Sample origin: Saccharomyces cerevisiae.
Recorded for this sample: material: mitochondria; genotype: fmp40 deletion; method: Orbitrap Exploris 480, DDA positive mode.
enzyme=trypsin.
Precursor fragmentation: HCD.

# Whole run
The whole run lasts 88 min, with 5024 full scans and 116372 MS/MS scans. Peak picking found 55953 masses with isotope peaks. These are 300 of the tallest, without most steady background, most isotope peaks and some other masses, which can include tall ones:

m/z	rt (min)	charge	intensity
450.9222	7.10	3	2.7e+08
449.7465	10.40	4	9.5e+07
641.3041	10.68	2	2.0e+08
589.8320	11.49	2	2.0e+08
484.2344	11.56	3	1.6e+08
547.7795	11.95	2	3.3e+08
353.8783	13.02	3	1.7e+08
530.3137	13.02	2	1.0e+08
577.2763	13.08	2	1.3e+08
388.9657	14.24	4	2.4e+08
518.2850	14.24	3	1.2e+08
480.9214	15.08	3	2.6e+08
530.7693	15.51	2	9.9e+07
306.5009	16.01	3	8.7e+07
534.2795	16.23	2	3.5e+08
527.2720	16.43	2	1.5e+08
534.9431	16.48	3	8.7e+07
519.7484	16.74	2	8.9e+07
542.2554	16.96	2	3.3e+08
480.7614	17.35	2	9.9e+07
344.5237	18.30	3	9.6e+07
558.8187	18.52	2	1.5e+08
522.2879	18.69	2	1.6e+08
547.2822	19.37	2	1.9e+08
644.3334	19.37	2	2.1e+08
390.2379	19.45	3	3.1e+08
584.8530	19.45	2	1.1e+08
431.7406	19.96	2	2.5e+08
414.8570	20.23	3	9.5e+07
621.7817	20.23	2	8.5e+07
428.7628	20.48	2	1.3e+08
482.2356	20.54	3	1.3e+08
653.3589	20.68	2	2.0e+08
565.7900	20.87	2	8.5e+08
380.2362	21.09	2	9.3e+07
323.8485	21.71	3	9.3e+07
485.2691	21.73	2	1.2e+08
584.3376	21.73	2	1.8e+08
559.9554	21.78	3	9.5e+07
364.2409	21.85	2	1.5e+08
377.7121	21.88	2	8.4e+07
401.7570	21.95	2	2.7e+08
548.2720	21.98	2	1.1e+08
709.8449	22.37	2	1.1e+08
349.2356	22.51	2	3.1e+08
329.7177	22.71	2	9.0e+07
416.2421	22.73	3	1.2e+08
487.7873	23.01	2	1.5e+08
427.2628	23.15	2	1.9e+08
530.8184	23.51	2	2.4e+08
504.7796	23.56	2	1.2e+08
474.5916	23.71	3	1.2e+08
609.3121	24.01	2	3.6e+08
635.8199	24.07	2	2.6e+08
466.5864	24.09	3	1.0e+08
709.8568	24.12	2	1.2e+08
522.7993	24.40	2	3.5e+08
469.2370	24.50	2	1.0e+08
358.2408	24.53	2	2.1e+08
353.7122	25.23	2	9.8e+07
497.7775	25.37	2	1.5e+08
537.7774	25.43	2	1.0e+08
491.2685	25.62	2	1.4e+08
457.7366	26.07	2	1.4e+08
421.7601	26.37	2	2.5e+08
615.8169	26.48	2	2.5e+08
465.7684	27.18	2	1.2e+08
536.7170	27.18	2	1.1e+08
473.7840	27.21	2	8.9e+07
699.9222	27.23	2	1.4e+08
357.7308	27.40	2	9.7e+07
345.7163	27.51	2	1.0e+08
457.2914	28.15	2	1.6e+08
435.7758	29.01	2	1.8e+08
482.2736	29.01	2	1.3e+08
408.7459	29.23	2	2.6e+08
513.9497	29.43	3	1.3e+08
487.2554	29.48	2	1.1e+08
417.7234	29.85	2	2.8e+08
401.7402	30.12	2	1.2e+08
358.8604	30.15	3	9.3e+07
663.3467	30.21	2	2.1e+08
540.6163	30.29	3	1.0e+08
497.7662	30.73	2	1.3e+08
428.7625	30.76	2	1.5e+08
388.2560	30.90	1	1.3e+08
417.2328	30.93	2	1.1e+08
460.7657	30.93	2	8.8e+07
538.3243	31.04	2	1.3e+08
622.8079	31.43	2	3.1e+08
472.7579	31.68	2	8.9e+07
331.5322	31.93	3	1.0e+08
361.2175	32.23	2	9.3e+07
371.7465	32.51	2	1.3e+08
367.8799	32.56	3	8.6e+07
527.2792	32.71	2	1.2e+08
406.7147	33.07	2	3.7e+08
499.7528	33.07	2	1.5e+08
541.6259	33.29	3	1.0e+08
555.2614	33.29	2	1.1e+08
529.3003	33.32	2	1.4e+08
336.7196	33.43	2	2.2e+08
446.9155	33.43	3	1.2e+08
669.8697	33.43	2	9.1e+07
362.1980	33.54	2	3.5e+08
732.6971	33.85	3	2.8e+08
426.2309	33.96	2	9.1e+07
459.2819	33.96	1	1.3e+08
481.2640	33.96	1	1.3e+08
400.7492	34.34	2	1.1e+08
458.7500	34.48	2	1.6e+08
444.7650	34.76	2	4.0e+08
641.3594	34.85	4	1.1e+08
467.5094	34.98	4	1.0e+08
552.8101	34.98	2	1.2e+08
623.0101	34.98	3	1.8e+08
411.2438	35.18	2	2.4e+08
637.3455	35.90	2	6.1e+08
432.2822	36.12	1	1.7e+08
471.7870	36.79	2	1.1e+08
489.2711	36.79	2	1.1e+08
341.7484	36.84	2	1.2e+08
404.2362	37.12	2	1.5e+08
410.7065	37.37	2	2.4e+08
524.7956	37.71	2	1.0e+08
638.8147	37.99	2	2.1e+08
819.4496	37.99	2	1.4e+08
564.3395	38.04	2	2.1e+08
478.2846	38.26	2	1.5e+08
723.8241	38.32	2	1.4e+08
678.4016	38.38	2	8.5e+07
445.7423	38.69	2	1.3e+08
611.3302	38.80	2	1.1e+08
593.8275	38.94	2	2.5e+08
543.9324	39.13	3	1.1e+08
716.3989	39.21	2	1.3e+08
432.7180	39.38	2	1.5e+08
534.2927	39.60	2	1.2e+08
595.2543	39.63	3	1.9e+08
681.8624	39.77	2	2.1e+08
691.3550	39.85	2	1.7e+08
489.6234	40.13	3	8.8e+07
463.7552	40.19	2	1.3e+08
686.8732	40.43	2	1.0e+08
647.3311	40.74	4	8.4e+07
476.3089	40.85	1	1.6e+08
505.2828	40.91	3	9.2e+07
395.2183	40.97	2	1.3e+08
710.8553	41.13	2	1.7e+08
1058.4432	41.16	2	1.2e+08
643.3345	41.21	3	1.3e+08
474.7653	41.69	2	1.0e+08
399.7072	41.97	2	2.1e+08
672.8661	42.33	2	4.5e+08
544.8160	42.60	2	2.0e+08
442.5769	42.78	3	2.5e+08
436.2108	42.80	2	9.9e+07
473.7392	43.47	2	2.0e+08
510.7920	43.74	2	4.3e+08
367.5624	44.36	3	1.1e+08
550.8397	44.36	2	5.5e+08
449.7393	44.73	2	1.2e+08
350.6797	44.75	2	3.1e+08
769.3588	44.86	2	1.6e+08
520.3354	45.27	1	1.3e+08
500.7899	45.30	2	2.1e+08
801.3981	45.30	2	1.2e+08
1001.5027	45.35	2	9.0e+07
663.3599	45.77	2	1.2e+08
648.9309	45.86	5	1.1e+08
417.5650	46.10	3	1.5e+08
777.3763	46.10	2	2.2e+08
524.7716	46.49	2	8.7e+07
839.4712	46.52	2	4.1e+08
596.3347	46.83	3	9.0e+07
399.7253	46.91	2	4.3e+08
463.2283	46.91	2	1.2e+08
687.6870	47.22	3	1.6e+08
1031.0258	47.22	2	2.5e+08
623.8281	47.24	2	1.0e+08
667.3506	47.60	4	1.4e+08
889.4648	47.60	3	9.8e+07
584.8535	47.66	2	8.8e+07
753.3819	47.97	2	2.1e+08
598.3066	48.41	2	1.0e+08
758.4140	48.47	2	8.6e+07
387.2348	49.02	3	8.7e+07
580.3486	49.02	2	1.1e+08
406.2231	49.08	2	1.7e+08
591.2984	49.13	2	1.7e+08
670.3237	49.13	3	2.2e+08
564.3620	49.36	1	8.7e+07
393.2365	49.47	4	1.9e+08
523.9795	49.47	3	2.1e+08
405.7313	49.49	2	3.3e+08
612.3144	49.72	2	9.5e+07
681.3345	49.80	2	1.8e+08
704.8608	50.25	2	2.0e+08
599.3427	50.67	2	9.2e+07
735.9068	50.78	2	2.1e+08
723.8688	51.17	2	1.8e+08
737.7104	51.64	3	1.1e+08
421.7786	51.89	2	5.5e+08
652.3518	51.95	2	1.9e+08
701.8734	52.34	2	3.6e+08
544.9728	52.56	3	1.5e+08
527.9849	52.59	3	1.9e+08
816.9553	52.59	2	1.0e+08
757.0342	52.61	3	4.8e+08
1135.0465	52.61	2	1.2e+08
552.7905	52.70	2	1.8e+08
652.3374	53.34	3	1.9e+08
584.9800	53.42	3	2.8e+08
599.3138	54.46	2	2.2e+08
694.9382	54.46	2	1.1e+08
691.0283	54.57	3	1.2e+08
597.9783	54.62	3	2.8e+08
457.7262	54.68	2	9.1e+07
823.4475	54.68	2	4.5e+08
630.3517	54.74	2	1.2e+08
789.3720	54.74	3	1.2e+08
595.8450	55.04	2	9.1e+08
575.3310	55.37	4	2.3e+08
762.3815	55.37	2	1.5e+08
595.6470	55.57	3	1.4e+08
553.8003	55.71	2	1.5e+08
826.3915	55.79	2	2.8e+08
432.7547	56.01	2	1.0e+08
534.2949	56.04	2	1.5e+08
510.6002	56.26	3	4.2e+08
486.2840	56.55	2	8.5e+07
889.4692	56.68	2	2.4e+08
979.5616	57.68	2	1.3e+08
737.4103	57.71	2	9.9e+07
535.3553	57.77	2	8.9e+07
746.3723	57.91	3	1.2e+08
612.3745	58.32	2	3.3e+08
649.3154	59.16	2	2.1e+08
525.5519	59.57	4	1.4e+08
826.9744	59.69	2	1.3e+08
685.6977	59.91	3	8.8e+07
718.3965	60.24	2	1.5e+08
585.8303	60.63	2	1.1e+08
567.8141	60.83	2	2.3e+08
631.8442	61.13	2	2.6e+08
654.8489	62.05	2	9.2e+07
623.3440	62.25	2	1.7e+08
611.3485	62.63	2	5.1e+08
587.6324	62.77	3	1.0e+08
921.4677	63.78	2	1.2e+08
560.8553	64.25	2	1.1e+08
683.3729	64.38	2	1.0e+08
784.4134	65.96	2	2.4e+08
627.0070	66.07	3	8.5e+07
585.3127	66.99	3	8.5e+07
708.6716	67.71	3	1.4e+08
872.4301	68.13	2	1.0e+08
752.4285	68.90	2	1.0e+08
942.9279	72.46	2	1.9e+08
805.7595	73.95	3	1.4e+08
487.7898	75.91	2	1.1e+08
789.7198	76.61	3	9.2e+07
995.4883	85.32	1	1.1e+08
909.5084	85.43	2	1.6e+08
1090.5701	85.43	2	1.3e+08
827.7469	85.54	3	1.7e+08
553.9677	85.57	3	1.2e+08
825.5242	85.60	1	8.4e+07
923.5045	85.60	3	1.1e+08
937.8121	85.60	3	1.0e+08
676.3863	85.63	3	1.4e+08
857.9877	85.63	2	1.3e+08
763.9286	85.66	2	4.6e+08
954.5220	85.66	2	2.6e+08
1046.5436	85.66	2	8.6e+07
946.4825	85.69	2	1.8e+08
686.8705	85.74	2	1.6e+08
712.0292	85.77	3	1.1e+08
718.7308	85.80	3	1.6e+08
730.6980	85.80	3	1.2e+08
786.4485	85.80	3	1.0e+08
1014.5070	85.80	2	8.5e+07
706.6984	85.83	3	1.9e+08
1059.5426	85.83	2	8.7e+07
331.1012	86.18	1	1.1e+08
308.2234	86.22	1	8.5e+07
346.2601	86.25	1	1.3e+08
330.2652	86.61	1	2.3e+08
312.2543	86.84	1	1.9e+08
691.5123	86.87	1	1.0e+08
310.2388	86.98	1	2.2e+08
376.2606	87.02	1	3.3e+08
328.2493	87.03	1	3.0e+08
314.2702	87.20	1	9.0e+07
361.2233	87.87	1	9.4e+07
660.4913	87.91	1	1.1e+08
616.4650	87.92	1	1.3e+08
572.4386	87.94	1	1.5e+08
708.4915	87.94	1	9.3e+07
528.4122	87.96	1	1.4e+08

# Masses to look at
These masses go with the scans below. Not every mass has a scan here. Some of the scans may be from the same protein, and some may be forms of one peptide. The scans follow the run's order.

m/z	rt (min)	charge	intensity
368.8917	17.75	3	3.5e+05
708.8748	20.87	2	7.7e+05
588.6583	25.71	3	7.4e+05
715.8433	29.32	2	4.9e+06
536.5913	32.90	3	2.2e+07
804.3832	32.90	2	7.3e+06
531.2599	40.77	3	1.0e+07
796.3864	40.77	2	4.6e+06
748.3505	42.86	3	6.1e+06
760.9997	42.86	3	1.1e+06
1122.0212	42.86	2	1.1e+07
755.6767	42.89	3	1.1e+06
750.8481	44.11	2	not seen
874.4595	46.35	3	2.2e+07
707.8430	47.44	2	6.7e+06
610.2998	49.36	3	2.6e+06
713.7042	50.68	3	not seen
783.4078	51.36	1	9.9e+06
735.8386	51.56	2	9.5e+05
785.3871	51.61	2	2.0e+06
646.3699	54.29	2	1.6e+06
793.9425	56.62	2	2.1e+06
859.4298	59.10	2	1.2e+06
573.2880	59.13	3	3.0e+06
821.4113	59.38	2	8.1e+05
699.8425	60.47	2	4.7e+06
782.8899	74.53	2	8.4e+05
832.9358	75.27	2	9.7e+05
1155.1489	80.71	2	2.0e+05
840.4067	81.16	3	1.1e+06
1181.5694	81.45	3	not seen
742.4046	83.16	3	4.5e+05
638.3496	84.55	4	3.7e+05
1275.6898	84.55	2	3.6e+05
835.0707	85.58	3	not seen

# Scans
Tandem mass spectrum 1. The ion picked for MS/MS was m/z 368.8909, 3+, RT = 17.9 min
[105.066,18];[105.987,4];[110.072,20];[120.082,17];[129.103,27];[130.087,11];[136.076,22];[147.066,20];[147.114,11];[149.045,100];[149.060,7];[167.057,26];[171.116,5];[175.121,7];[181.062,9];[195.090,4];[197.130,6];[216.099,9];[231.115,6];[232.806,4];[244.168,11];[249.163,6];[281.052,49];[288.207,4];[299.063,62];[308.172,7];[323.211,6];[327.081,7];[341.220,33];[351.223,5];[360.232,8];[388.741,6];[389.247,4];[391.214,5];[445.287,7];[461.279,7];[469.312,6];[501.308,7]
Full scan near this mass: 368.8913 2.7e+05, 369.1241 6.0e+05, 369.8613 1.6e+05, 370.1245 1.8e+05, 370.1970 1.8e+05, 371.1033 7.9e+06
Fragment matches: 147.114 -> y_1, 244.168 -> y_2, 341.220 -> y_3, 469.312 -> y_4, 360.232 -> y_6++, 388.741 -> y_7++, 445.287 -> y_8++, 216.099 -> b_2, 129.103 -> y_1-H2O, 130.087 -> y_1-NH3, 323.211 -> y_3-H2O, 308.172 -> int(LGH), 110.072 -> imm H
Candidates:
1) SQLGHIKPPK (prob. 99%)
From: Delta-1-pyrroline-5-carboxylate dehydrogenase, mitochondrial (PUT2, P07275)

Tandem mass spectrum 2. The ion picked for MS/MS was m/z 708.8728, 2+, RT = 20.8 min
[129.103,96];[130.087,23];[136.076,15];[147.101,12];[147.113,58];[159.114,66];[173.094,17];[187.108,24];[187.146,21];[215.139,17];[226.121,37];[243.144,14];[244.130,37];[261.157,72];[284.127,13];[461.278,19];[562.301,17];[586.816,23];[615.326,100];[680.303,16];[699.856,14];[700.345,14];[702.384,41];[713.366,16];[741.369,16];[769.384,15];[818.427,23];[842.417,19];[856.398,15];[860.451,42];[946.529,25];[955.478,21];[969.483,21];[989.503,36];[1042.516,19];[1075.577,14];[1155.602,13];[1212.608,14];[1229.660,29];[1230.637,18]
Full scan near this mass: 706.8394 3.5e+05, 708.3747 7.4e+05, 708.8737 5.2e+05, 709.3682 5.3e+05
Fragment matches: 147.113 -> y_1, 261.157 -> y_2, 461.278 -> y_4, 818.427 -> y_7, 946.529 -> y_8, 1075.577 -> y_9, 586.816 -> y_10++, 1229.660 -> y_11, 615.326 -> y_11++, 187.108 -> b_2, 244.130 -> b_3, 713.366 -> b_7, 955.478 -> b_9, 1042.516 -> b_10, 1155.602 -> b_11, 129.103 -> y_1-H2O, 130.087 -> y_1-NH3, 1212.608 -> y_11-NH3, 226.121 -> b_3-H2O, 159.114 -> a_2, 699.856 -> parent-NH3++, 284.127 -> int(GPE)
Candidates:
1) SVGPEKDIESINK selected as M+1 (prob. 90%)
From: Exoribonuclease II, mitochondrial (DSS1, P39112)

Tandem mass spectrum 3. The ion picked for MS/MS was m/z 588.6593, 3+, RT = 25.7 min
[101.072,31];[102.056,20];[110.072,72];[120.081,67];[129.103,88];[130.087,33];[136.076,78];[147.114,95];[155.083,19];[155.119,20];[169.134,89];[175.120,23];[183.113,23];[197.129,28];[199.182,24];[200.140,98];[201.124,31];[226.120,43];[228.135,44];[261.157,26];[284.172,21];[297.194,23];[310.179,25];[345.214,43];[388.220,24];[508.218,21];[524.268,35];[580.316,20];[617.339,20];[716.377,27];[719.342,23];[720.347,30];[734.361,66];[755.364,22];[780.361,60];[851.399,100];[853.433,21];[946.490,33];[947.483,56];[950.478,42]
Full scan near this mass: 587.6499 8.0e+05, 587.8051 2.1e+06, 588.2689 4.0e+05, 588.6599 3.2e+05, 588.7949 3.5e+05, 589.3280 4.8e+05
Fragment matches: 147.114 -> y_1, 284.172 -> y_2, 734.361 -> y_6, 129.103 -> y_1-H2O, 130.087 -> y_1-NH3, 101.072 -> imm Q, 102.056 -> imm E, 110.072 -> imm H
Candidates:
1) LPAGIHSLIQPESHHK (prob. 60%)
From: Exoribonuclease II, mitochondrial (DSS1, P39112), if the peptide is right

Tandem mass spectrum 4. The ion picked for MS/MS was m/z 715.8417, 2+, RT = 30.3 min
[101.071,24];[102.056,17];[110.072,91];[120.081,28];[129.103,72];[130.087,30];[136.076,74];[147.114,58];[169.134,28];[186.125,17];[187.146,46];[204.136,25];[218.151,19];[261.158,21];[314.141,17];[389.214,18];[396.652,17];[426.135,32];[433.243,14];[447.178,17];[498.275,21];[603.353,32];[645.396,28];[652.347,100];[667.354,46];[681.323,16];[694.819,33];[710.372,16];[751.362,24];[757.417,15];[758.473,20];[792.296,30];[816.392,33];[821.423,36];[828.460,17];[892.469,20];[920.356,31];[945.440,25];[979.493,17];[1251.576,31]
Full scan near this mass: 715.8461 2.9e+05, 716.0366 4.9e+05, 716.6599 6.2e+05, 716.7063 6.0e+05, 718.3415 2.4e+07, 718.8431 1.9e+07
Fragment matches: 147.114 -> y_1, 204.136 -> y_2, 389.214 -> y_4, 821.423 -> y_8, 892.469 -> y_9, 426.135 -> b_3, 129.103 -> y_1-H2O, 130.087 -> y_1-NH3, 186.125 -> y_2-H2O, 828.460 -> y_9-CH4SO, 101.071 -> imm Q, 136.076 -> imm Y
Candidates:
1) YDM[Oxidation]LAATM[Oxidation]LGQGK (prob. 98%)
From: Delta-1-pyrroline-5-carboxylate dehydrogenase, mitochondrial (PUT2, P07275)
Probable co-eluting peptide: RDNTTEVYSANHILVATGGK (3+), giving 261.158 -> y_3, 433.243 -> y_5, 645.396 -> y_7, 816.392 -> b_7

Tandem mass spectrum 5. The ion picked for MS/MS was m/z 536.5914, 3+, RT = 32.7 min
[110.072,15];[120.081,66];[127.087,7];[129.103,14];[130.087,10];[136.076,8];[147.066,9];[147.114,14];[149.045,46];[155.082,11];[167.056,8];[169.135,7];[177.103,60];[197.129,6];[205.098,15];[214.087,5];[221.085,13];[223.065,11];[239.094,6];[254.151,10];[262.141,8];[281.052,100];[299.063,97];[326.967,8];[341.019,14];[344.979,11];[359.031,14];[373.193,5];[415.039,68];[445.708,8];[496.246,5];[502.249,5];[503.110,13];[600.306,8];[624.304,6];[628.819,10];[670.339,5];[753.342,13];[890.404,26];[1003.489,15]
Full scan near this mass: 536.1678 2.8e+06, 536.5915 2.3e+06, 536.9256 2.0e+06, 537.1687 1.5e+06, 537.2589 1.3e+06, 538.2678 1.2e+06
Fragment matches: 147.114 -> y_1, 262.141 -> y_2, 496.246 -> y_4, 624.304 -> y_5, 753.342 -> y_6, 890.404 -> y_7, 445.708 -> y_7++, 1003.489 -> y_8, 502.249 -> y_8++, 600.306 -> y_10++, 628.819 -> y_11++, 205.098 -> b_2, 129.103 -> y_1-H2O, 130.087 -> y_1-NH3, 177.103 -> a_2, 254.151 -> int(GPV), 110.072 -> imm H, 120.081 -> imm F
Candidates:
1) GFM[Oxidation]GPVIHEQSFDK (prob. 99%)
From: Delta-1-pyrroline-5-carboxylate dehydrogenase, mitochondrial (PUT2, P07275)

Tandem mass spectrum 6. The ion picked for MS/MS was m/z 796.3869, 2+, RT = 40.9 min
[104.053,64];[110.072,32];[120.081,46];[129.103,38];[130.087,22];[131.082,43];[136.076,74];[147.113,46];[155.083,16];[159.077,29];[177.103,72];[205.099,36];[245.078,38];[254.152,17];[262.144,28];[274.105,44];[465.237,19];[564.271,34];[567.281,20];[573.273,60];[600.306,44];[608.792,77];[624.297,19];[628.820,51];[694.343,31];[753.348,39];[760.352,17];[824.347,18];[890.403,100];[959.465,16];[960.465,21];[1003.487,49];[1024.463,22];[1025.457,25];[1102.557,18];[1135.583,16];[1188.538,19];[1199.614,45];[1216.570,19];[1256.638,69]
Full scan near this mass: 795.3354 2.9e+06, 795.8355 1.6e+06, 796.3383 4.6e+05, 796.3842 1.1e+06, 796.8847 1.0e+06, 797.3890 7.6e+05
Against scan 5, the neutral mass is about 15.99 Da lighter. Recurring here: that scan's y_1, y_2, y_5, y_6, y_7, y_8, y_10++ and y_11++.
Fragment matches: 147.113 -> y_1, 262.144 -> y_2, 624.297 -> y_5, 753.348 -> y_6, 890.403 -> y_7, 1003.487 -> y_8, 1102.557 -> y_9, 1199.614 -> y_10, 600.306 -> y_10++, 1256.638 -> y_11, 628.820 -> y_11++, 694.343 -> y_12++, 205.099 -> b_2, 129.103 -> y_1-H2O, 130.087 -> y_1-NH3, 177.103 -> a_2, 155.083 -> int(GP), 254.152 -> int(GPV), 104.053 -> imm M, 110.072 -> imm H, 120.081 -> imm F
Candidates:
1) GFMGPVIHEQSFDK (prob. 99%)
From: Delta-1-pyrroline-5-carboxylate dehydrogenase, mitochondrial (PUT2, P07275)

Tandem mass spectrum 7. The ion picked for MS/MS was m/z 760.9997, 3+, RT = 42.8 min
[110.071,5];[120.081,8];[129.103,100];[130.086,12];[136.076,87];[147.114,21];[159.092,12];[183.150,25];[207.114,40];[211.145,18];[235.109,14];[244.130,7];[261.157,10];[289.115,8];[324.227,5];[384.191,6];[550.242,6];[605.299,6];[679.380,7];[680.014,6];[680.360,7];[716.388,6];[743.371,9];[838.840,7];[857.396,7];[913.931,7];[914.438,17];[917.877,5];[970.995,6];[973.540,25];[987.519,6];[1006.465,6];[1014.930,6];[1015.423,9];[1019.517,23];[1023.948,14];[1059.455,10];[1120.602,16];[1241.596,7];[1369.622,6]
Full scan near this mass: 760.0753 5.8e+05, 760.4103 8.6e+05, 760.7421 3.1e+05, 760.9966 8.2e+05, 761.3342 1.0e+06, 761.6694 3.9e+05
Fragment matches: 147.114 -> y_1, 261.157 -> y_2, 605.299 -> y_5, 1023.948 -> y_18++, 1059.455 -> y_19++, 235.109 -> b_2, 550.242 -> b_5, 129.103 -> y_1-H2O, 130.086 -> y_1-NH3, 244.130 -> y_2-NH3, 1014.930 -> y_18-H2O++, 1015.423 -> y_18-NH3++, 207.114 -> a_2, 136.076 -> imm Y, 159.092 -> imm W
Candidates:
1) YASDLYAQQPVESADGTWNK with a calcium ion in place of two protons (+37.947 Da); the site is not settled (prob. 40%)
From: Delta-1-pyrroline-5-carboxylate dehydrogenase, mitochondrial (PUT2, P07275), if the peptide is right

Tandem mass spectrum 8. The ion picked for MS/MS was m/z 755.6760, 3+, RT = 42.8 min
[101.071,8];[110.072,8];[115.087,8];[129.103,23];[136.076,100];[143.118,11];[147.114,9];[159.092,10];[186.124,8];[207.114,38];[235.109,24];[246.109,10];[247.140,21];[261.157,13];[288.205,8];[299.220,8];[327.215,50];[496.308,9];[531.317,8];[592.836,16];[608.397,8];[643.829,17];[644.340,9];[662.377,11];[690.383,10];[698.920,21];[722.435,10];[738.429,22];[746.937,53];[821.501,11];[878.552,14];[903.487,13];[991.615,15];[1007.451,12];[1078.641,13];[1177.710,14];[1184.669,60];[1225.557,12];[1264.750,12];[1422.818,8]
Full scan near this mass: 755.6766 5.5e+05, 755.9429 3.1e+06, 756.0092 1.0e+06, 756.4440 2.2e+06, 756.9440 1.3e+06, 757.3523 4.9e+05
Fragment matches: 147.114 -> y_1, 261.157 -> y_2, 1225.557 -> y_11, 235.109 -> b_2, 129.103 -> y_1-H2O, 1007.451 -> y_18-NH3++, 207.114 -> a_2, 101.071 -> imm Q, 136.076 -> imm Y, 159.092 -> imm W
Candidates:
1) YASDLYAQQPVESADGTWNK and a sodium ion in place of a proton (+21.982 Da), position not fixed by the fragments (prob. 35%)
From: Delta-1-pyrroline-5-carboxylate dehydrogenase, mitochondrial (PUT2, P07275), if the peptide is right

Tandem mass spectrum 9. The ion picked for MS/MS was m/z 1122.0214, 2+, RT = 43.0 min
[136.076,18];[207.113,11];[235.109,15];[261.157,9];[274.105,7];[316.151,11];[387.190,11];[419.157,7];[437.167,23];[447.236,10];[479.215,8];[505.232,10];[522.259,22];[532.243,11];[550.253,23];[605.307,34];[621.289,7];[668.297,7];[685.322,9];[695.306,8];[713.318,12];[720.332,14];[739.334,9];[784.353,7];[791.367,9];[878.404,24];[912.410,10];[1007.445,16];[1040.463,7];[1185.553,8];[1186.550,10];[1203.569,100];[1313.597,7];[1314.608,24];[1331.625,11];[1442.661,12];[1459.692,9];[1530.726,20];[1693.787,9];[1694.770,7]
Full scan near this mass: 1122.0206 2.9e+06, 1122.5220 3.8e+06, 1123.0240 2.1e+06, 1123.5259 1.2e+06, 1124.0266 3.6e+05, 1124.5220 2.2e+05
Fragment matches: 261.157 -> y_2, 447.236 -> y_3, 605.307 -> y_5, 720.332 -> y_6, 791.367 -> y_7, 878.404 -> y_8, 1007.445 -> y_9, 1203.569 -> y_11, 1331.625 -> y_12, 1459.692 -> y_13, 1530.726 -> y_14, 1693.787 -> y_15, 235.109 -> b_2, 437.167 -> b_4, 550.253 -> b_5, 713.318 -> b_6, 784.353 -> b_7, 912.410 -> b_8, 1040.463 -> b_9, 1185.553 -> y_11-H2O, 1186.550 -> y_11-NH3, 1314.608 -> y_12-NH3, 1442.661 -> y_13-NH3, 419.157 -> b_4-H2O, 532.243 -> b_5-H2O, 695.306 -> b_6-H2O, 207.113 -> a_2, 522.259 -> a_5, 685.322 -> a_6, 274.105 -> int(ASD), 316.151 -> int(SDL), 387.190 -> int(ASDL), 479.215 -> int(SDLY), 136.076 -> imm Y
Candidates:
1) YASDLYAQQPVESADGTWNK (prob. 99%)
From: Delta-1-pyrroline-5-carboxylate dehydrogenase, mitochondrial (PUT2, P07275)

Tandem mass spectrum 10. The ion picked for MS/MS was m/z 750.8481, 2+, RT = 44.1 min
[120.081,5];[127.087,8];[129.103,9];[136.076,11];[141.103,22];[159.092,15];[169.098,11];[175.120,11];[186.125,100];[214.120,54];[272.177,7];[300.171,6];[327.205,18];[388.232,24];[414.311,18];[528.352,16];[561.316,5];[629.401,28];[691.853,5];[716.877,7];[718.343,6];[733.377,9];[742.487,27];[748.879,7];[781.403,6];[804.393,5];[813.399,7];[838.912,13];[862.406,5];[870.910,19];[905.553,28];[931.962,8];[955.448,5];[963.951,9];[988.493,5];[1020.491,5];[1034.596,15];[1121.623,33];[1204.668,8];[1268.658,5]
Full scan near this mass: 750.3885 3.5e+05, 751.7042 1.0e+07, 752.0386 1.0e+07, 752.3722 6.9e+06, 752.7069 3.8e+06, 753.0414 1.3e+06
Fragment matches: 718.343 -> b_6, 129.103 -> y_1-H2O, 120.081 -> imm F
Candidates:
1) AEQFLETDSDFAK (prob. 50%)
From: Signal recognition particle subunit SRP68 (SRP68, P38687), if the peptide is right

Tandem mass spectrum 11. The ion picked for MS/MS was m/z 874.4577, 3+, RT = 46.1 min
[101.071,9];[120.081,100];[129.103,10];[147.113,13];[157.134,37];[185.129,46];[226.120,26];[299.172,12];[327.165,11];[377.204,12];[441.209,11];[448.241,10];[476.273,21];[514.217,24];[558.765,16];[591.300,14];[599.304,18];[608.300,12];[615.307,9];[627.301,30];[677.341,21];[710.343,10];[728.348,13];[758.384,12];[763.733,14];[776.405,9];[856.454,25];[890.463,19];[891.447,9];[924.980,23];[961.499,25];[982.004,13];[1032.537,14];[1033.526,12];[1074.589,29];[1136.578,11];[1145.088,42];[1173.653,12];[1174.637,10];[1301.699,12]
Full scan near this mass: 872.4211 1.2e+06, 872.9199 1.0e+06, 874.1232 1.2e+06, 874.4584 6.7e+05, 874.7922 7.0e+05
Fragment matches: 147.113 -> y_1, 377.204 -> y_3, 448.241 -> y_4, 677.341 -> y_6, 776.405 -> y_7, 890.463 -> y_8, 961.499 -> y_9, 1074.589 -> y_10, 1173.653 -> y_11, 1301.699 -> y_12, 924.980 -> y_17++, 982.004 -> y_18++, 1032.537 -> y_19++, 1145.088 -> y_21++, 185.129 -> b_2, 129.103 -> y_1-H2O, 1136.578 -> y_21-NH3++, 157.134 -> a_2, 226.120 -> int(PQ), 299.172 -> int(LAN), 327.165 -> int(PQT), 441.209 -> int(PQTN), 101.071 -> imm Q, 120.081 -> imm F
Candidates:
1) ALFPQTNPANHQQVLANVTQATEK selected as M+1 (prob. 90%)
From: Delta-1-pyrroline-5-carboxylate dehydrogenase, mitochondrial (PUT2, P07275)

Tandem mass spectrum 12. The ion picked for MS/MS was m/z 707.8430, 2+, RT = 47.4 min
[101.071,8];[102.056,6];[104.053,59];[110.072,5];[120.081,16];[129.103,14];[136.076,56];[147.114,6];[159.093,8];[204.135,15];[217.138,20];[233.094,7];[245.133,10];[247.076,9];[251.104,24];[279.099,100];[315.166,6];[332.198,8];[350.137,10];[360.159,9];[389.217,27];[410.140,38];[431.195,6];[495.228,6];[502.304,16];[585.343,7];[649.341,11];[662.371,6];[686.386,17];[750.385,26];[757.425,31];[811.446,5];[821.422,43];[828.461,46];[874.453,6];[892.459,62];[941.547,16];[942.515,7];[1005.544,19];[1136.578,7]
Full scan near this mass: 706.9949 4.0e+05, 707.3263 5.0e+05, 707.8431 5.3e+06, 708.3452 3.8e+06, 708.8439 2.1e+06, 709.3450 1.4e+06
Compared with scan 4, this peptide measures about 16.00 Da lighter. The peaks in common include scan 4's y_1, y_2, y_4, y_8 and y_9. Moved by the same mass: that scan's b_3 to 410.140.
Fragment matches: 147.114 -> y_1, 204.135 -> y_2, 332.198 -> y_3, 389.217 -> y_4, 502.304 -> y_5, 649.341 -> y_6, 750.385 -> y_7, 821.422 -> y_8, 892.459 -> y_9, 1005.544 -> y_10, 1136.578 -> y_11, 279.099 -> b_2, 410.140 -> b_3, 129.103 -> y_1-H2O, 315.166 -> y_3-NH3, 686.386 -> y_7-CH4SO, 757.425 -> y_8-CH4SO, 828.461 -> y_9-CH4SO, 874.453 -> y_9-H2O, 941.547 -> y_10-CH4SO, 251.104 -> a_2, 217.138 -> int(ML-CO), 245.133 -> int(ML), 247.076 -> int(DM), 360.159 -> int(DML), 431.195 -> int(DMLA), 101.071 -> imm Q, 104.053 -> imm M, 136.076 -> imm Y
Candidates:
1) YDMLAATM[Oxidation]LGQGK (prob. 99%)
From: Delta-1-pyrroline-5-carboxylate dehydrogenase, mitochondrial (PUT2, P07275)

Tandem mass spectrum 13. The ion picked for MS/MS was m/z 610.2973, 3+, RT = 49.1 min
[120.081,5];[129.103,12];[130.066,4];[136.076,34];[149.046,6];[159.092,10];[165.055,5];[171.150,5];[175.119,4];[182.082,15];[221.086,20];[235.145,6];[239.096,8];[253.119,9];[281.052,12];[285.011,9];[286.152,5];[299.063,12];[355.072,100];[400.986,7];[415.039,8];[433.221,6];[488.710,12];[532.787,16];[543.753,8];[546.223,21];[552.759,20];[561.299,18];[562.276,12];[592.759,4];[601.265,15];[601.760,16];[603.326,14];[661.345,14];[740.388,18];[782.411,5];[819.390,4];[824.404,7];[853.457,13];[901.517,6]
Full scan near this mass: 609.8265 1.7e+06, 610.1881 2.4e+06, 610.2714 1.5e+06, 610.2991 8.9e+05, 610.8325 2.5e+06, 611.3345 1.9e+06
Fragment matches: 175.119 -> y_1, 562.276 -> y_4, 661.345 -> y_5, 824.404 -> y_6, 819.390 -> b_7, 235.145 -> a_2, 136.076 -> imm Y, 159.092 -> imm W
Candidates:
1) YVKPSEDWYVNSWR (prob. 90%)
From: Exoribonuclease II, mitochondrial (DSS1, P39112)

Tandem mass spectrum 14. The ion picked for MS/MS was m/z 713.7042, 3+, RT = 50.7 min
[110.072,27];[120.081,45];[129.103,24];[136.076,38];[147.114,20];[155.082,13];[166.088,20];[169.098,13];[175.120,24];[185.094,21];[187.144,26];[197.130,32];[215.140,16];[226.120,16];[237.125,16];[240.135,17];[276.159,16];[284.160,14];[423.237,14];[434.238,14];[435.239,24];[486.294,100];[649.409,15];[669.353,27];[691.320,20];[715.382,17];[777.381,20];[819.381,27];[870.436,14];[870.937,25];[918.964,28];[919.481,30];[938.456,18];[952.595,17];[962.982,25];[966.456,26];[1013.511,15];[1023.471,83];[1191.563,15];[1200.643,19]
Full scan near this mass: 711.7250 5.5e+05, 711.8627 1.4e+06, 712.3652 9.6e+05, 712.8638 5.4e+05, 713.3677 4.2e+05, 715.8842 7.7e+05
Fragment matches: 175.120 -> y_1, 423.237 -> y_3, 649.409 -> y_5, 1200.643 -> y_10, 669.353 -> y_11++, 777.381 -> y_13++, 870.436 -> y_15++, 918.964 -> y_16++, 215.140 -> b_2, 938.456 -> b_9, 197.130 -> b_2-H2O, 284.160 -> b_3-H2O, 187.144 -> a_2, 110.072 -> imm H, 120.081 -> imm F, 870.937 -> y_15++ iso1
Candidates:
1) ITSPSVTDHGGHNWLIFTR selected as M+1 (prob. 99%)
From: Cytochrome b termination protein 1 (CBT1, P36038)

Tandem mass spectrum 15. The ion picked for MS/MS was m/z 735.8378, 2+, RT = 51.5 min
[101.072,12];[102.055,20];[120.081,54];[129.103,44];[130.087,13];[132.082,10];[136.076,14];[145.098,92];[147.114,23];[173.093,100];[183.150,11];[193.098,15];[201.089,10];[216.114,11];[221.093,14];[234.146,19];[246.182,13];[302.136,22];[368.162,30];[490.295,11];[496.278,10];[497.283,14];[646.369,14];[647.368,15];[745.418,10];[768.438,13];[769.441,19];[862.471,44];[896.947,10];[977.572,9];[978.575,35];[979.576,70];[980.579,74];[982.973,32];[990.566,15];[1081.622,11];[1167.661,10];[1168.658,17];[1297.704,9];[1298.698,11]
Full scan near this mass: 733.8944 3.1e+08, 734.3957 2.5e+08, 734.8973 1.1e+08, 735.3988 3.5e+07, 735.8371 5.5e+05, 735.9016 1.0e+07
Fragment matches: 147.114 -> y_1, 129.103 -> y_1-H2O, 130.087 -> y_1-NH3, 102.055 -> imm E, 120.081 -> imm F, 136.076 -> imm Y
Candidates:
1) FTAM[Oxidation]YYAMLSEK (prob. 45%)
2) FTAMYYAM[Oxidation]LSEK (prob. 10%)
Localization is not certain.
From: Glutathione reductase (GLR1, P41921), if the peptide is right

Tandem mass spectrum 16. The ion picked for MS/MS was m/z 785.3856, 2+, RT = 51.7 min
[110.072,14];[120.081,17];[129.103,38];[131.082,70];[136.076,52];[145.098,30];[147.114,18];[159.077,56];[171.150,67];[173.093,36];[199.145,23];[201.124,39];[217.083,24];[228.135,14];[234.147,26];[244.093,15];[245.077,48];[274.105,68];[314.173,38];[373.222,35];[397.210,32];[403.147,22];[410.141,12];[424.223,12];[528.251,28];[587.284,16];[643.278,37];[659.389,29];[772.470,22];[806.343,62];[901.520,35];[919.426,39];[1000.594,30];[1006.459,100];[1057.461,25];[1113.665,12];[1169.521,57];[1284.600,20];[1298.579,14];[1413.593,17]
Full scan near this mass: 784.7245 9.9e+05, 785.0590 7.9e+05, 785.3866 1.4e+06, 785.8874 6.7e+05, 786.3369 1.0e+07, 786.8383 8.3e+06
Fragment matches: 147.114 -> y_1, 424.223 -> y_3, 587.284 -> y_4, 1057.461 -> y_8, 1284.600 -> y_11, 173.093 -> b_2, 129.103 -> y_1-H2O, 145.098 -> a_2, 136.076 -> imm Y
Candidates:
1) TALGGLGSYYYYNK (prob. 90%)
From: TMEM14 protein homolog YJR085C (YJR085C, P47131)

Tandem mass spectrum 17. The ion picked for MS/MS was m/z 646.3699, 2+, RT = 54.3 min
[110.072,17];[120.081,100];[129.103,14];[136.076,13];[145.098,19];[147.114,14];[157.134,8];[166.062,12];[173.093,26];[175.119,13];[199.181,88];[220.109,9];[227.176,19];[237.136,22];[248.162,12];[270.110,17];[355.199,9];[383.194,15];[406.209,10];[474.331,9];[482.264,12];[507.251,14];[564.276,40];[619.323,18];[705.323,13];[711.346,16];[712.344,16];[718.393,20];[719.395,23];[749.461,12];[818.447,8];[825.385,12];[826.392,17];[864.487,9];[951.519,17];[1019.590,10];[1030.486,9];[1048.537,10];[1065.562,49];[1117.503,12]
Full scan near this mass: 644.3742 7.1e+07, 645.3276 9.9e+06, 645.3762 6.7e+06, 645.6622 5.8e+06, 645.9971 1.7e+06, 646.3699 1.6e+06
Fragment matches: 147.114 -> y_1, 248.162 -> y_2, 474.331 -> y_4, 749.461 -> y_6, 864.487 -> y_7, 951.519 -> y_8, 1065.562 -> y_9, 227.176 -> b_2, 129.103 -> y_1-H2O, 1048.537 -> y_9-NH3, 199.181 -> a_2, 120.081 -> imm F
Candidates:
1) LINSDFQLITK (prob. 99%)
From: Exoribonuclease II, mitochondrial (DSS1, P39112)
Probable co-eluting peptide: VHPGDIVVSGFNFGTGSSR (3+), giving 175.119 -> y_1, 237.136 -> b_2, 406.209 -> y_4, 507.251 -> y_5, 564.276 -> y_6, 619.323 -> b_6, 711.346 -> y_7, 718.393 -> b_7, 825.385 -> y_8

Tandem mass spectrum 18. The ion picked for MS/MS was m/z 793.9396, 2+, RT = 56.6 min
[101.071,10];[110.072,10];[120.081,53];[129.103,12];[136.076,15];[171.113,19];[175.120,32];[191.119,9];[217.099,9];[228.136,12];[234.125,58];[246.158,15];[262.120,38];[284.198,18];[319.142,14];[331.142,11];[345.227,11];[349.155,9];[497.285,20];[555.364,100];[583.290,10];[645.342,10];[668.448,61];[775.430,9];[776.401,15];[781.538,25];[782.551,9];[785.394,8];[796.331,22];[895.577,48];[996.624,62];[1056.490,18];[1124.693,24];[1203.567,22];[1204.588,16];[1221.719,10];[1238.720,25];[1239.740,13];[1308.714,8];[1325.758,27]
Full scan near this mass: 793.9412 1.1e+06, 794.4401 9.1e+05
Fragment matches: 175.120 -> y_1, 246.158 -> y_2, 345.227 -> y_3, 555.364 -> y_5, 668.448 -> y_6, 781.538 -> y_7, 895.577 -> y_8, 996.624 -> y_9, 1124.693 -> y_10, 1238.720 -> y_11, 1325.758 -> y_12, 262.120 -> b_2, 349.155 -> b_3, 331.142 -> b_3-H2O, 234.125 -> a_2, 171.113 -> int(VA), 228.136 -> int(NI), 284.198 -> int(IVA), 101.071 -> imm Q, 120.081 -> imm F
Candidates:
1) NFSNQTNILPIVAR (prob. 99%)
From: Exoribonuclease II, mitochondrial (DSS1, P39112)

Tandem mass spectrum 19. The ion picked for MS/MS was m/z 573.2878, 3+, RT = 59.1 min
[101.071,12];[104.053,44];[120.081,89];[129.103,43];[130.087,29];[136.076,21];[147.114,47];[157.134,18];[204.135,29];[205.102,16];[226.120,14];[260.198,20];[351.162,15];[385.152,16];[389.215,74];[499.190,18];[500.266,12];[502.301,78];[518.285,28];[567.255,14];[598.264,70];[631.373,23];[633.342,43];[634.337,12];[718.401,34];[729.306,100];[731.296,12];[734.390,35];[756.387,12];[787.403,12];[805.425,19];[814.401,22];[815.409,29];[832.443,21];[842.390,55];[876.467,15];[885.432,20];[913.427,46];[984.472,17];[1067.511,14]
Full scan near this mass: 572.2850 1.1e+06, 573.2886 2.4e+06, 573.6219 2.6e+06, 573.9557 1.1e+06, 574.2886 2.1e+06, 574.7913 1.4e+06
Relative to scan 4, the neutral mass is about 287.17 Da heavier. The peaks in common include that scan's y_1, y_2 and y_4.
Fragment matches: 147.114 -> y_1, 204.135 -> y_2, 389.215 -> y_4, 502.301 -> y_5, 633.342 -> y_6, 734.390 -> y_7, 805.425 -> y_8, 876.467 -> y_9, 598.264 -> b_4, 729.306 -> b_5, 842.390 -> b_6, 913.427 -> b_7, 984.472 -> b_8, 129.103 -> y_1-H2O, 130.087 -> y_1-NH3, 1067.511 -> b_9-H2O, 885.432 -> a_7, 101.071 -> imm Q, 104.053 -> imm M, 136.076 -> imm Y
Candidates:
1) YRYDMLAATMLGQGK (prob. 99%)
From: Delta-1-pyrroline-5-carboxylate dehydrogenase, mitochondrial (PUT2, P07275)

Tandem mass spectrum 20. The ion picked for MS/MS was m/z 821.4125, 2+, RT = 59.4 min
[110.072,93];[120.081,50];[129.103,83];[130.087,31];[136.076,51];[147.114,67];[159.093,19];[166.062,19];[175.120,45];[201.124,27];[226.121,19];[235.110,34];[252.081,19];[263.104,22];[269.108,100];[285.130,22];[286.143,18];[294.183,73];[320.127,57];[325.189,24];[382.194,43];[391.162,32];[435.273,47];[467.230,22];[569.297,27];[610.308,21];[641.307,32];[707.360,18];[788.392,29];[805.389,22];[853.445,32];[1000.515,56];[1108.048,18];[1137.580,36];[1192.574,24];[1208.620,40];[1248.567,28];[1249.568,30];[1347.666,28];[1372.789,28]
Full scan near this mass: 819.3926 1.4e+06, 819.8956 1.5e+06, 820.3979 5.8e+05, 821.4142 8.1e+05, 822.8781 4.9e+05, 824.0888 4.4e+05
Fragment matches: 147.114 -> y_1, 294.183 -> y_2, 853.445 -> y_8, 1000.515 -> y_9, 1137.580 -> y_10, 569.297 -> y_10++, 263.104 -> b_2, 320.127 -> b_3, 391.162 -> b_4, 641.307 -> b_6, 1248.567 -> b_12, 129.103 -> y_1-H2O, 130.087 -> y_1-NH3, 235.110 -> a_2, 110.072 -> imm H, 120.081 -> imm F, 1249.568 -> b_12 iso1
Candidates:
1) DFGALHFTGSTNVFK selected as M+1 (prob. 99%)
From: Delta-1-pyrroline-5-carboxylate dehydrogenase, mitochondrial (PUT2, P07275)

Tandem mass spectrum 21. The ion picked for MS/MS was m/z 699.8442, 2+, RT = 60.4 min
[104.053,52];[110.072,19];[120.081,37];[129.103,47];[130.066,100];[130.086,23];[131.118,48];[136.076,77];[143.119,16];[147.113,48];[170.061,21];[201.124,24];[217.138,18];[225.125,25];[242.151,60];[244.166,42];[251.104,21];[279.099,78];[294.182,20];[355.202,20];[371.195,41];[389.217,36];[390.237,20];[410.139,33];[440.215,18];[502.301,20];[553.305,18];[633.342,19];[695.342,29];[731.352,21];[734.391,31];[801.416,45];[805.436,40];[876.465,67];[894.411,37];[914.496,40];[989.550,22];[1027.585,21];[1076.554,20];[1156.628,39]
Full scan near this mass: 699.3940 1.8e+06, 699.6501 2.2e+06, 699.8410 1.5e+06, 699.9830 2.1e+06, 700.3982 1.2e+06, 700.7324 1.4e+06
Compared with scan 12, the neutral mass is about 16.00 Da lighter. Shared peaks include that scan's b_2, b_3, y_1, y_4 and y_5. Moved by the same mass: that scan's y_6 to 633.342, y_7 to 734.391, y_8 to 805.436, y_9 to 876.465, y_10 to 989.550.
Fragment matches: 147.113 -> y_1, 389.217 -> y_4, 502.301 -> y_5, 633.342 -> y_6, 734.391 -> y_7, 805.436 -> y_8, 876.465 -> y_9, 989.550 -> y_10, 279.099 -> b_2, 410.139 -> b_3, 129.103 -> y_1-H2O, 130.086 -> y_1-NH3, 251.104 -> a_2, 104.053 -> imm M, 136.076 -> imm Y
Candidates:
1) YDMLAATMLGQGK (prob. 99%)
From: Delta-1-pyrroline-5-carboxylate dehydrogenase, mitochondrial (PUT2, P07275)
Probable co-eluting peptide: LQEIITFYSGVK (2+), giving 242.151 -> b_2, 371.195 -> b_3, 390.237 -> y_4, 553.305 -> y_5, 801.416 -> y_7, 1027.585 -> y_9, 1156.628 -> y_10

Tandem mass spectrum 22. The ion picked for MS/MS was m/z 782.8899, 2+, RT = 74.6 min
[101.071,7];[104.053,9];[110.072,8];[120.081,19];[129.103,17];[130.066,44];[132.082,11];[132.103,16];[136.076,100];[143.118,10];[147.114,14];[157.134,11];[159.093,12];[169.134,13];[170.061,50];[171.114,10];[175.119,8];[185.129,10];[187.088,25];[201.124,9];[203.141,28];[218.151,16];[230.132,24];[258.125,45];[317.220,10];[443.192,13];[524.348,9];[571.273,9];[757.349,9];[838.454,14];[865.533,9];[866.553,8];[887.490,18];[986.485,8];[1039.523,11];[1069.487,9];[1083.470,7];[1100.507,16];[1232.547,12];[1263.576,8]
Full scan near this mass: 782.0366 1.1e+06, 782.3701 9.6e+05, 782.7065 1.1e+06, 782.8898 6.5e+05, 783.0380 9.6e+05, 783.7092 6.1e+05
Fragment matches: nothing assigned
Candidates: none found

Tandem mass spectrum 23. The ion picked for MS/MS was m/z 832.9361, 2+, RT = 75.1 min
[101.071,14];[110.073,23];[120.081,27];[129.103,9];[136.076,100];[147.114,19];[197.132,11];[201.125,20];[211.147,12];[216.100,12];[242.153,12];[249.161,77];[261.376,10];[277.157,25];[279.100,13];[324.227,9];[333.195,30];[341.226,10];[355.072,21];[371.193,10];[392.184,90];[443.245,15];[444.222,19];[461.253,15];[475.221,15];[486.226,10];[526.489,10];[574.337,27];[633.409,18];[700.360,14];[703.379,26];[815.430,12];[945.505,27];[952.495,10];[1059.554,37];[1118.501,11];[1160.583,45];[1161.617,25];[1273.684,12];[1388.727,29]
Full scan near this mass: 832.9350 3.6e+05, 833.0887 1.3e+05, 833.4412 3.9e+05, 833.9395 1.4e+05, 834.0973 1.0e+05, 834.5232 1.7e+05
Fragment matches: 147.114 -> y_1, 333.195 -> y_2, 461.253 -> y_3, 574.337 -> y_4, 703.379 -> y_5, 945.505 -> y_7, 1059.554 -> y_8, 1273.684 -> y_10, 1388.727 -> y_11, 277.157 -> b_2, 392.184 -> b_3, 129.103 -> y_1-H2O, 443.245 -> y_3-H2O, 444.222 -> y_3-NH3, 815.430 -> b_7-H2O, 249.161 -> a_2, 216.100 -> int(TN), 242.153 -> int(LQ), 279.100 -> int(YD), 371.193 -> int(ELQ), 486.226 -> int(NIEE), 101.071 -> imm Q, 136.076 -> imm Y
Candidates:
1) LYDLTNIEELQWK (prob. 99%)
From: Exoribonuclease II, mitochondrial (DSS1, P39112)

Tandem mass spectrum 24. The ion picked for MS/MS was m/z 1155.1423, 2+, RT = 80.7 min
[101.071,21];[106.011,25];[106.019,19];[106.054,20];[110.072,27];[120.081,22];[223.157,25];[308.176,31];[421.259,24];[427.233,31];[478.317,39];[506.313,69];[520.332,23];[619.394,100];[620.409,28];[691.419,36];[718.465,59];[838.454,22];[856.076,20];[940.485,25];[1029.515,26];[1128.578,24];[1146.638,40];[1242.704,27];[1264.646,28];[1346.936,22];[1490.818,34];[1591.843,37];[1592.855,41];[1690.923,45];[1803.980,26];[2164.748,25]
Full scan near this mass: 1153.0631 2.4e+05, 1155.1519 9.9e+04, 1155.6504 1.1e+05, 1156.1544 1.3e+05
Fragment matches: 691.419 -> y_7, 1591.843 -> y_16, 1690.923 -> y_17, 1803.980 -> y_18, 506.313 -> b_5, 619.394 -> b_6, 718.465 -> b_7, 1264.646 -> b_13, 1490.818 -> b_15, 838.454 -> b_17++, 940.485 -> b_19++, 478.317 -> a_5, 1146.638 -> parent-NH3++, 421.259 -> int(GLHI), 101.071 -> imm Q, 110.072 -> imm H, 120.081 -> imm F, 1592.855 -> y_16 iso1
Candidates:
1) VVGLHIVGDSSAEILQGFGVAIK (prob. 90%)
From: Glutathione reductase (GLR1, P41921)

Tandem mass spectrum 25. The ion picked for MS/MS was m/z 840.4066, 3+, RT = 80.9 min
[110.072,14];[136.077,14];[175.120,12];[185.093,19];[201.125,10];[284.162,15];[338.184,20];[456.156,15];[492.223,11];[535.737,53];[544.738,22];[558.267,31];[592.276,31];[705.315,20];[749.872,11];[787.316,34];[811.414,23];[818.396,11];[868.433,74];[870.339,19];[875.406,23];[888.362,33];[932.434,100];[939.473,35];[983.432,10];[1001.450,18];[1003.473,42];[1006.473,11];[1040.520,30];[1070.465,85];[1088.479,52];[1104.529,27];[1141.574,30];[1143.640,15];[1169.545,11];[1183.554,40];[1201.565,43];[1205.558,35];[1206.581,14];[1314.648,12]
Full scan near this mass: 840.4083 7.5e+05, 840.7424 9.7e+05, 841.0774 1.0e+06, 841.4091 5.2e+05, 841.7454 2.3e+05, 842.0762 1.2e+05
Fragment matches: 175.120 -> y_1, 338.184 -> y_2, 558.267 -> y_4, 705.315 -> y_5, 818.396 -> y_6, 875.406 -> y_7, 932.434 -> y_8, 1003.473 -> y_9, 1104.529 -> y_10, 1205.558 -> y_11, 456.156 -> b_3, 787.316 -> b_6, 888.362 -> b_7, 1001.450 -> b_8, 1088.479 -> b_9, 544.738 -> b_9++, 1201.565 -> b_10, 1314.648 -> b_11, 811.414 -> y_7-CH4SO, 868.433 -> y_8-CH4SO, 1040.520 -> y_10-CH4SO, 1141.574 -> y_11-CH4SO, 939.473 -> y_17-H2O++, 870.339 -> b_7-H2O, 983.432 -> b_8-H2O, 492.223 -> b_8-H2O++, 1070.465 -> b_9-H2O, 535.737 -> b_9-H2O++, 1183.554 -> b_10-H2O, 592.276 -> b_10-H2O++, 749.872 -> b_13-H2O++, 201.125 -> int(LS), 110.072 -> imm H, 136.077 -> imm Y
Candidates:
1) [Acetyl]-M[Oxidation]EHPAYTLSLLTTAGGLM[Oxidation]GYYR (prob. 98%)
From: TMEM14 protein homolog YJR085C (YJR085C, P47131)

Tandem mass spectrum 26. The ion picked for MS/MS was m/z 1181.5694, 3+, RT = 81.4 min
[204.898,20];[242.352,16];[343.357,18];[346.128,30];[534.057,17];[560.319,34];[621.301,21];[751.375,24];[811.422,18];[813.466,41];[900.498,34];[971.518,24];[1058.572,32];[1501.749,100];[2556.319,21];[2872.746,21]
Fragment matches: 813.466 -> y_8, 900.498 -> y_9, 1058.572 -> y_11, 1501.749 -> y_15, 751.375 -> y_15++, 346.128 -> b_3
Candidates:
1) SEEFLSDM[Oxidation]FGILQSQN[Deamidated]VVPMNTSASPISGGNLR (prob. 35%)
2) SEEFLSDM[Oxidation]FGILQ[Deamidated]SQNVVPMNTSASPISGGNLR (prob. 10%)
3) SEEFLSDM[Oxidation]FGILQSQ[Deamidated]NVVPMNTSASPISGGNLR (prob. 10%)
4) SEEFLSDM[Oxidation]FGILQSQNVVPMNTSASPISGGNLR selected as M+1 (prob. 5%)
The 1 Da shift has two readings: isotope or deamidation.
From: Delta-1-pyrroline-5-carboxylate dehydrogenase, mitochondrial (PUT2, P07275), if the peptide is right

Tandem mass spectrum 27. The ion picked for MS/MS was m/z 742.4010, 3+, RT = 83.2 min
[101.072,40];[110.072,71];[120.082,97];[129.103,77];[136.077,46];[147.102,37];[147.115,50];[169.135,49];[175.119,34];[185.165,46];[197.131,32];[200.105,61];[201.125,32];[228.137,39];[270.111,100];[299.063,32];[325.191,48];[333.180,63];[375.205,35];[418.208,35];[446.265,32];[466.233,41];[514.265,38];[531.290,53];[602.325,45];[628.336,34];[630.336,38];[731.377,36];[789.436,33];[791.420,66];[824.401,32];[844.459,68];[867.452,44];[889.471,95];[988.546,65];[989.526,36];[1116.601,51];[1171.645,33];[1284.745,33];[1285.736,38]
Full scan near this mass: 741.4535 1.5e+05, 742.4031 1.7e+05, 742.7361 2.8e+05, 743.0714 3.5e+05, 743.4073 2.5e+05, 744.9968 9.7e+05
Fragment matches: 147.115 -> y_1, 333.180 -> y_3, 446.265 -> y_4, 889.471 -> y_8, 988.546 -> y_9, 1116.601 -> y_10, 791.420 -> y_15++, 531.290 -> b_5, 514.265 -> b_5-NH3, 129.103 -> a_2, 270.111 -> int(PGD), 325.191 -> int(PVQ), 375.205 -> int(INF), 466.233 -> int(PGDPV), 101.072 -> imm Q, 120.082 -> imm F
Candidates:
1) GVINFIPGDPVQVTDQVLADK (prob. 90%)
From: Delta-1-pyrroline-5-carboxylate dehydrogenase, mitochondrial (PUT2, P07275)

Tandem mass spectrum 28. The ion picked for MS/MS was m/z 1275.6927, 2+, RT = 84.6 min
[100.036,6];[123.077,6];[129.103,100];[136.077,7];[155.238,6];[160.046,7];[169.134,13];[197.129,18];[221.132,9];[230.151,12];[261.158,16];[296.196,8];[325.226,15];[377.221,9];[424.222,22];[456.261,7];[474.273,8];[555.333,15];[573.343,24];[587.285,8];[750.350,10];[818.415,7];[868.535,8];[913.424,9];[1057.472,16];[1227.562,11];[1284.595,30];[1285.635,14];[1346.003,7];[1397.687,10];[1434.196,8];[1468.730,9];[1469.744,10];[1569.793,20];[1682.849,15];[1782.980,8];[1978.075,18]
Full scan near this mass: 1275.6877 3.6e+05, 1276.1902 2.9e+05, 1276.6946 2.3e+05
Relative to scan 16, the neutral mass is about 980.61 Da heavier. Recurring here: that scan's y_3, y_4, y_8 and y_11.
Fragment matches: 261.158 -> y_2, 424.222 -> y_3, 587.285 -> y_4, 750.350 -> y_5, 913.424 -> y_6, 1057.472 -> y_8, 1227.562 -> y_10, 1284.595 -> y_11, 1397.687 -> y_12, 1468.730 -> y_13, 1682.849 -> y_15, 377.221 -> b_3, 474.273 -> b_4, 573.343 -> b_5, 868.535 -> b_8, 129.103 -> y_1-H2O, 456.261 -> b_4-H2O, 555.333 -> b_5-H2O, 221.132 -> a_2, 169.134 -> int(PV-CO), 197.129 -> int(PV), 230.151 -> int(TK), 325.226 -> int(KPV), 136.077 -> imm Y, 1469.744 -> y_13 iso1
Candidates:
1) FTKPVPVVLTALGGLGSYYYYNK (prob. 99%)
From: TMEM14 protein homolog YJR085C (YJR085C, P47131)

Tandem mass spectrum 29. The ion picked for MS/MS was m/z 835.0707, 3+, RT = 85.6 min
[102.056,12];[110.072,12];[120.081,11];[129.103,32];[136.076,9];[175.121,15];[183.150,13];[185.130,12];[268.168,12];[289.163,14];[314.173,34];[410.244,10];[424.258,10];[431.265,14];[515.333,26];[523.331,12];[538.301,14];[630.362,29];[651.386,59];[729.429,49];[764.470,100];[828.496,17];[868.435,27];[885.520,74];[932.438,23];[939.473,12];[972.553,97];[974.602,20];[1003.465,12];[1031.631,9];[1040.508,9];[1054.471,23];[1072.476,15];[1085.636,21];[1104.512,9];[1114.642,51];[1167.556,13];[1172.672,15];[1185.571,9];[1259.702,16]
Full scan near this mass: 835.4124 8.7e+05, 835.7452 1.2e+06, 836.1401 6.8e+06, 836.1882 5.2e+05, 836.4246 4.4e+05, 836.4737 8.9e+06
Against scan 25, the neutral mass is about 16.01 Da lighter. Shared peaks include scan 25's y_1, y_8, y_9 and y_10. Moved by the same mass: that scan's b_9 to 1072.476, b_10 to 1185.571.
Fragment matches: 175.121 -> y_1, 932.438 -> y_8, 1003.465 -> y_9, 1104.512 -> y_10, 1072.476 -> b_9, 1185.571 -> b_10, 868.435 -> y_8-CH4SO, 939.473 -> y_17-H2O++, 1054.471 -> b_9-H2O, 1167.556 -> b_10-H2O, 102.056 -> imm E, 110.072 -> imm H, 136.076 -> imm Y
Candidates:
1) [Acetyl]-MEHPAYTLSLLTTAGGLM[Oxidation]GYYR (prob. 90%)
From: TMEM14 protein homolog YJR085C (YJR085C, P47131)

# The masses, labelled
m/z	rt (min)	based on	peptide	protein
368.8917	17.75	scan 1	SQLGHIKPPK	PUT2
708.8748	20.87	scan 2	SVGPEKDIESINK selected as M+1	DSS1
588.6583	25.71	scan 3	LPAGIHSLIQPESHHK (uncertain)	DSS1, if the peptide is right
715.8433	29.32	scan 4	YDM[Oxidation]LAATM[Oxidation]LGQGK	PUT2
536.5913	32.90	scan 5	GFM[Oxidation]GPVIHEQSFDK	PUT2
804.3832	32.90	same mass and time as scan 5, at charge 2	GFM[Oxidation]GPVIHEQSFDK	PUT2
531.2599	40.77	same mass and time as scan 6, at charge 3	GFMGPVIHEQSFDK	PUT2
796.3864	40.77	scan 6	GFMGPVIHEQSFDK	PUT2
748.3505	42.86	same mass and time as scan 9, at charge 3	YASDLYAQQPVESADGTWNK	PUT2
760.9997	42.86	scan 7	YASDLYAQQPVESADGTWNK and a calcium ion in place of two protons (+37.947 Da), position not fixed by the fragments (only a guess)	PUT2, if the peptide is right
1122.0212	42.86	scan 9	YASDLYAQQPVESADGTWNK	PUT2
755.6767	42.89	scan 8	YASDLYAQQPVESADGTWNK with a sodium ion in place of a proton (+21.982 Da); the site is not settled (only a guess)	PUT2, if the peptide is right
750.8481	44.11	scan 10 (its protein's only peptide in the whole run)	AEQFLETDSDFAK (only a guess)	SRP68, if the peptide is right (rests on one peptide)
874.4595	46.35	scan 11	ALFPQTNPANHQQVLANVTQATEK selected as M+1	PUT2
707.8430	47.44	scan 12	YDMLAATM[Oxidation]LGQGK	PUT2
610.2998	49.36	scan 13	YVKPSEDWYVNSWR	DSS1
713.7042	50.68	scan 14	ITSPSVTDHGGHNWLIFTR selected as M+1	CBT1
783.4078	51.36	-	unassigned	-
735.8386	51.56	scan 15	FTAM[Oxidation]YYAMLSEK (only a guess)	GLR1, if the peptide is right
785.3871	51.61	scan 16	TALGGLGSYYYYNK	YJR085C
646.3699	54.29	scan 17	LINSDFQLITK	DSS1
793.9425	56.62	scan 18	NFSNQTNILPIVAR	DSS1
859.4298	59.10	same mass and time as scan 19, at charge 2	YRYDMLAATMLGQGK	PUT2
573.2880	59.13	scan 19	YRYDMLAATMLGQGK	PUT2
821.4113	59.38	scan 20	DFGALHFTGSTNVFK selected as M+1	PUT2
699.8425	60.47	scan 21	YDMLAATMLGQGK	PUT2
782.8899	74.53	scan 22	unassigned	-
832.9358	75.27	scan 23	LYDLTNIEELQWK	DSS1
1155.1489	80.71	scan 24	VVGLHIVGDSSAEILQGFGVAIK	GLR1
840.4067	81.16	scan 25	[Acetyl]-M[Oxidation]EHPAYTLSLLTTAGGLM[Oxidation]GYYR	YJR085C
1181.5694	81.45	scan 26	SEEFLSDM[Oxidation]FGILQSQN[Deamidated]VVPMNTSASPISGGNLR (only a guess)	PUT2, if the peptide is right
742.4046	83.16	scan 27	GVINFIPGDPVQVTDQVLADK	PUT2
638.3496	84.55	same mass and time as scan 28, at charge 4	FTKPVPVVLTALGGLGSYYYYNK	YJR085C
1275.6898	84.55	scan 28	FTKPVPVVLTALGGLGSYYYYNK	YJR085C
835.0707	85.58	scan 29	[Acetyl]-MEHPAYTLSLLTTAGGLM[Oxidation]GYYR	YJR085C

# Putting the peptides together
- Scans 1, 4, 5, 6, 9, 11, 12, 19, 20, 21 and 27: 8 peptides of Delta-1-pyrroline-5-carboxylate dehydrogenase, mitochondrial (PUT2, P07275). These scans cover residues 17-26, 77-100, 139-153, 176-195, 258-293 and 397-410 of its 575 residues. Scans 7, 8 and 26 may belong here too.
- Scans 2, 13, 17, 18 and 23: 5 peptides of Exoribonuclease II, mitochondrial (DSS1, P39112). These scans cover residues 63-75, 108-121, 133-143, 241-254 and 502-514 of its 969 residues. Scan 3 may belong here too.
- Scans 16, 25, 28 and 29: 3 peptides of TMEM14 protein homolog YJR085C (YJR085C, P47131). These scans cover residues 1-22 and 77-99 of its 105 residues.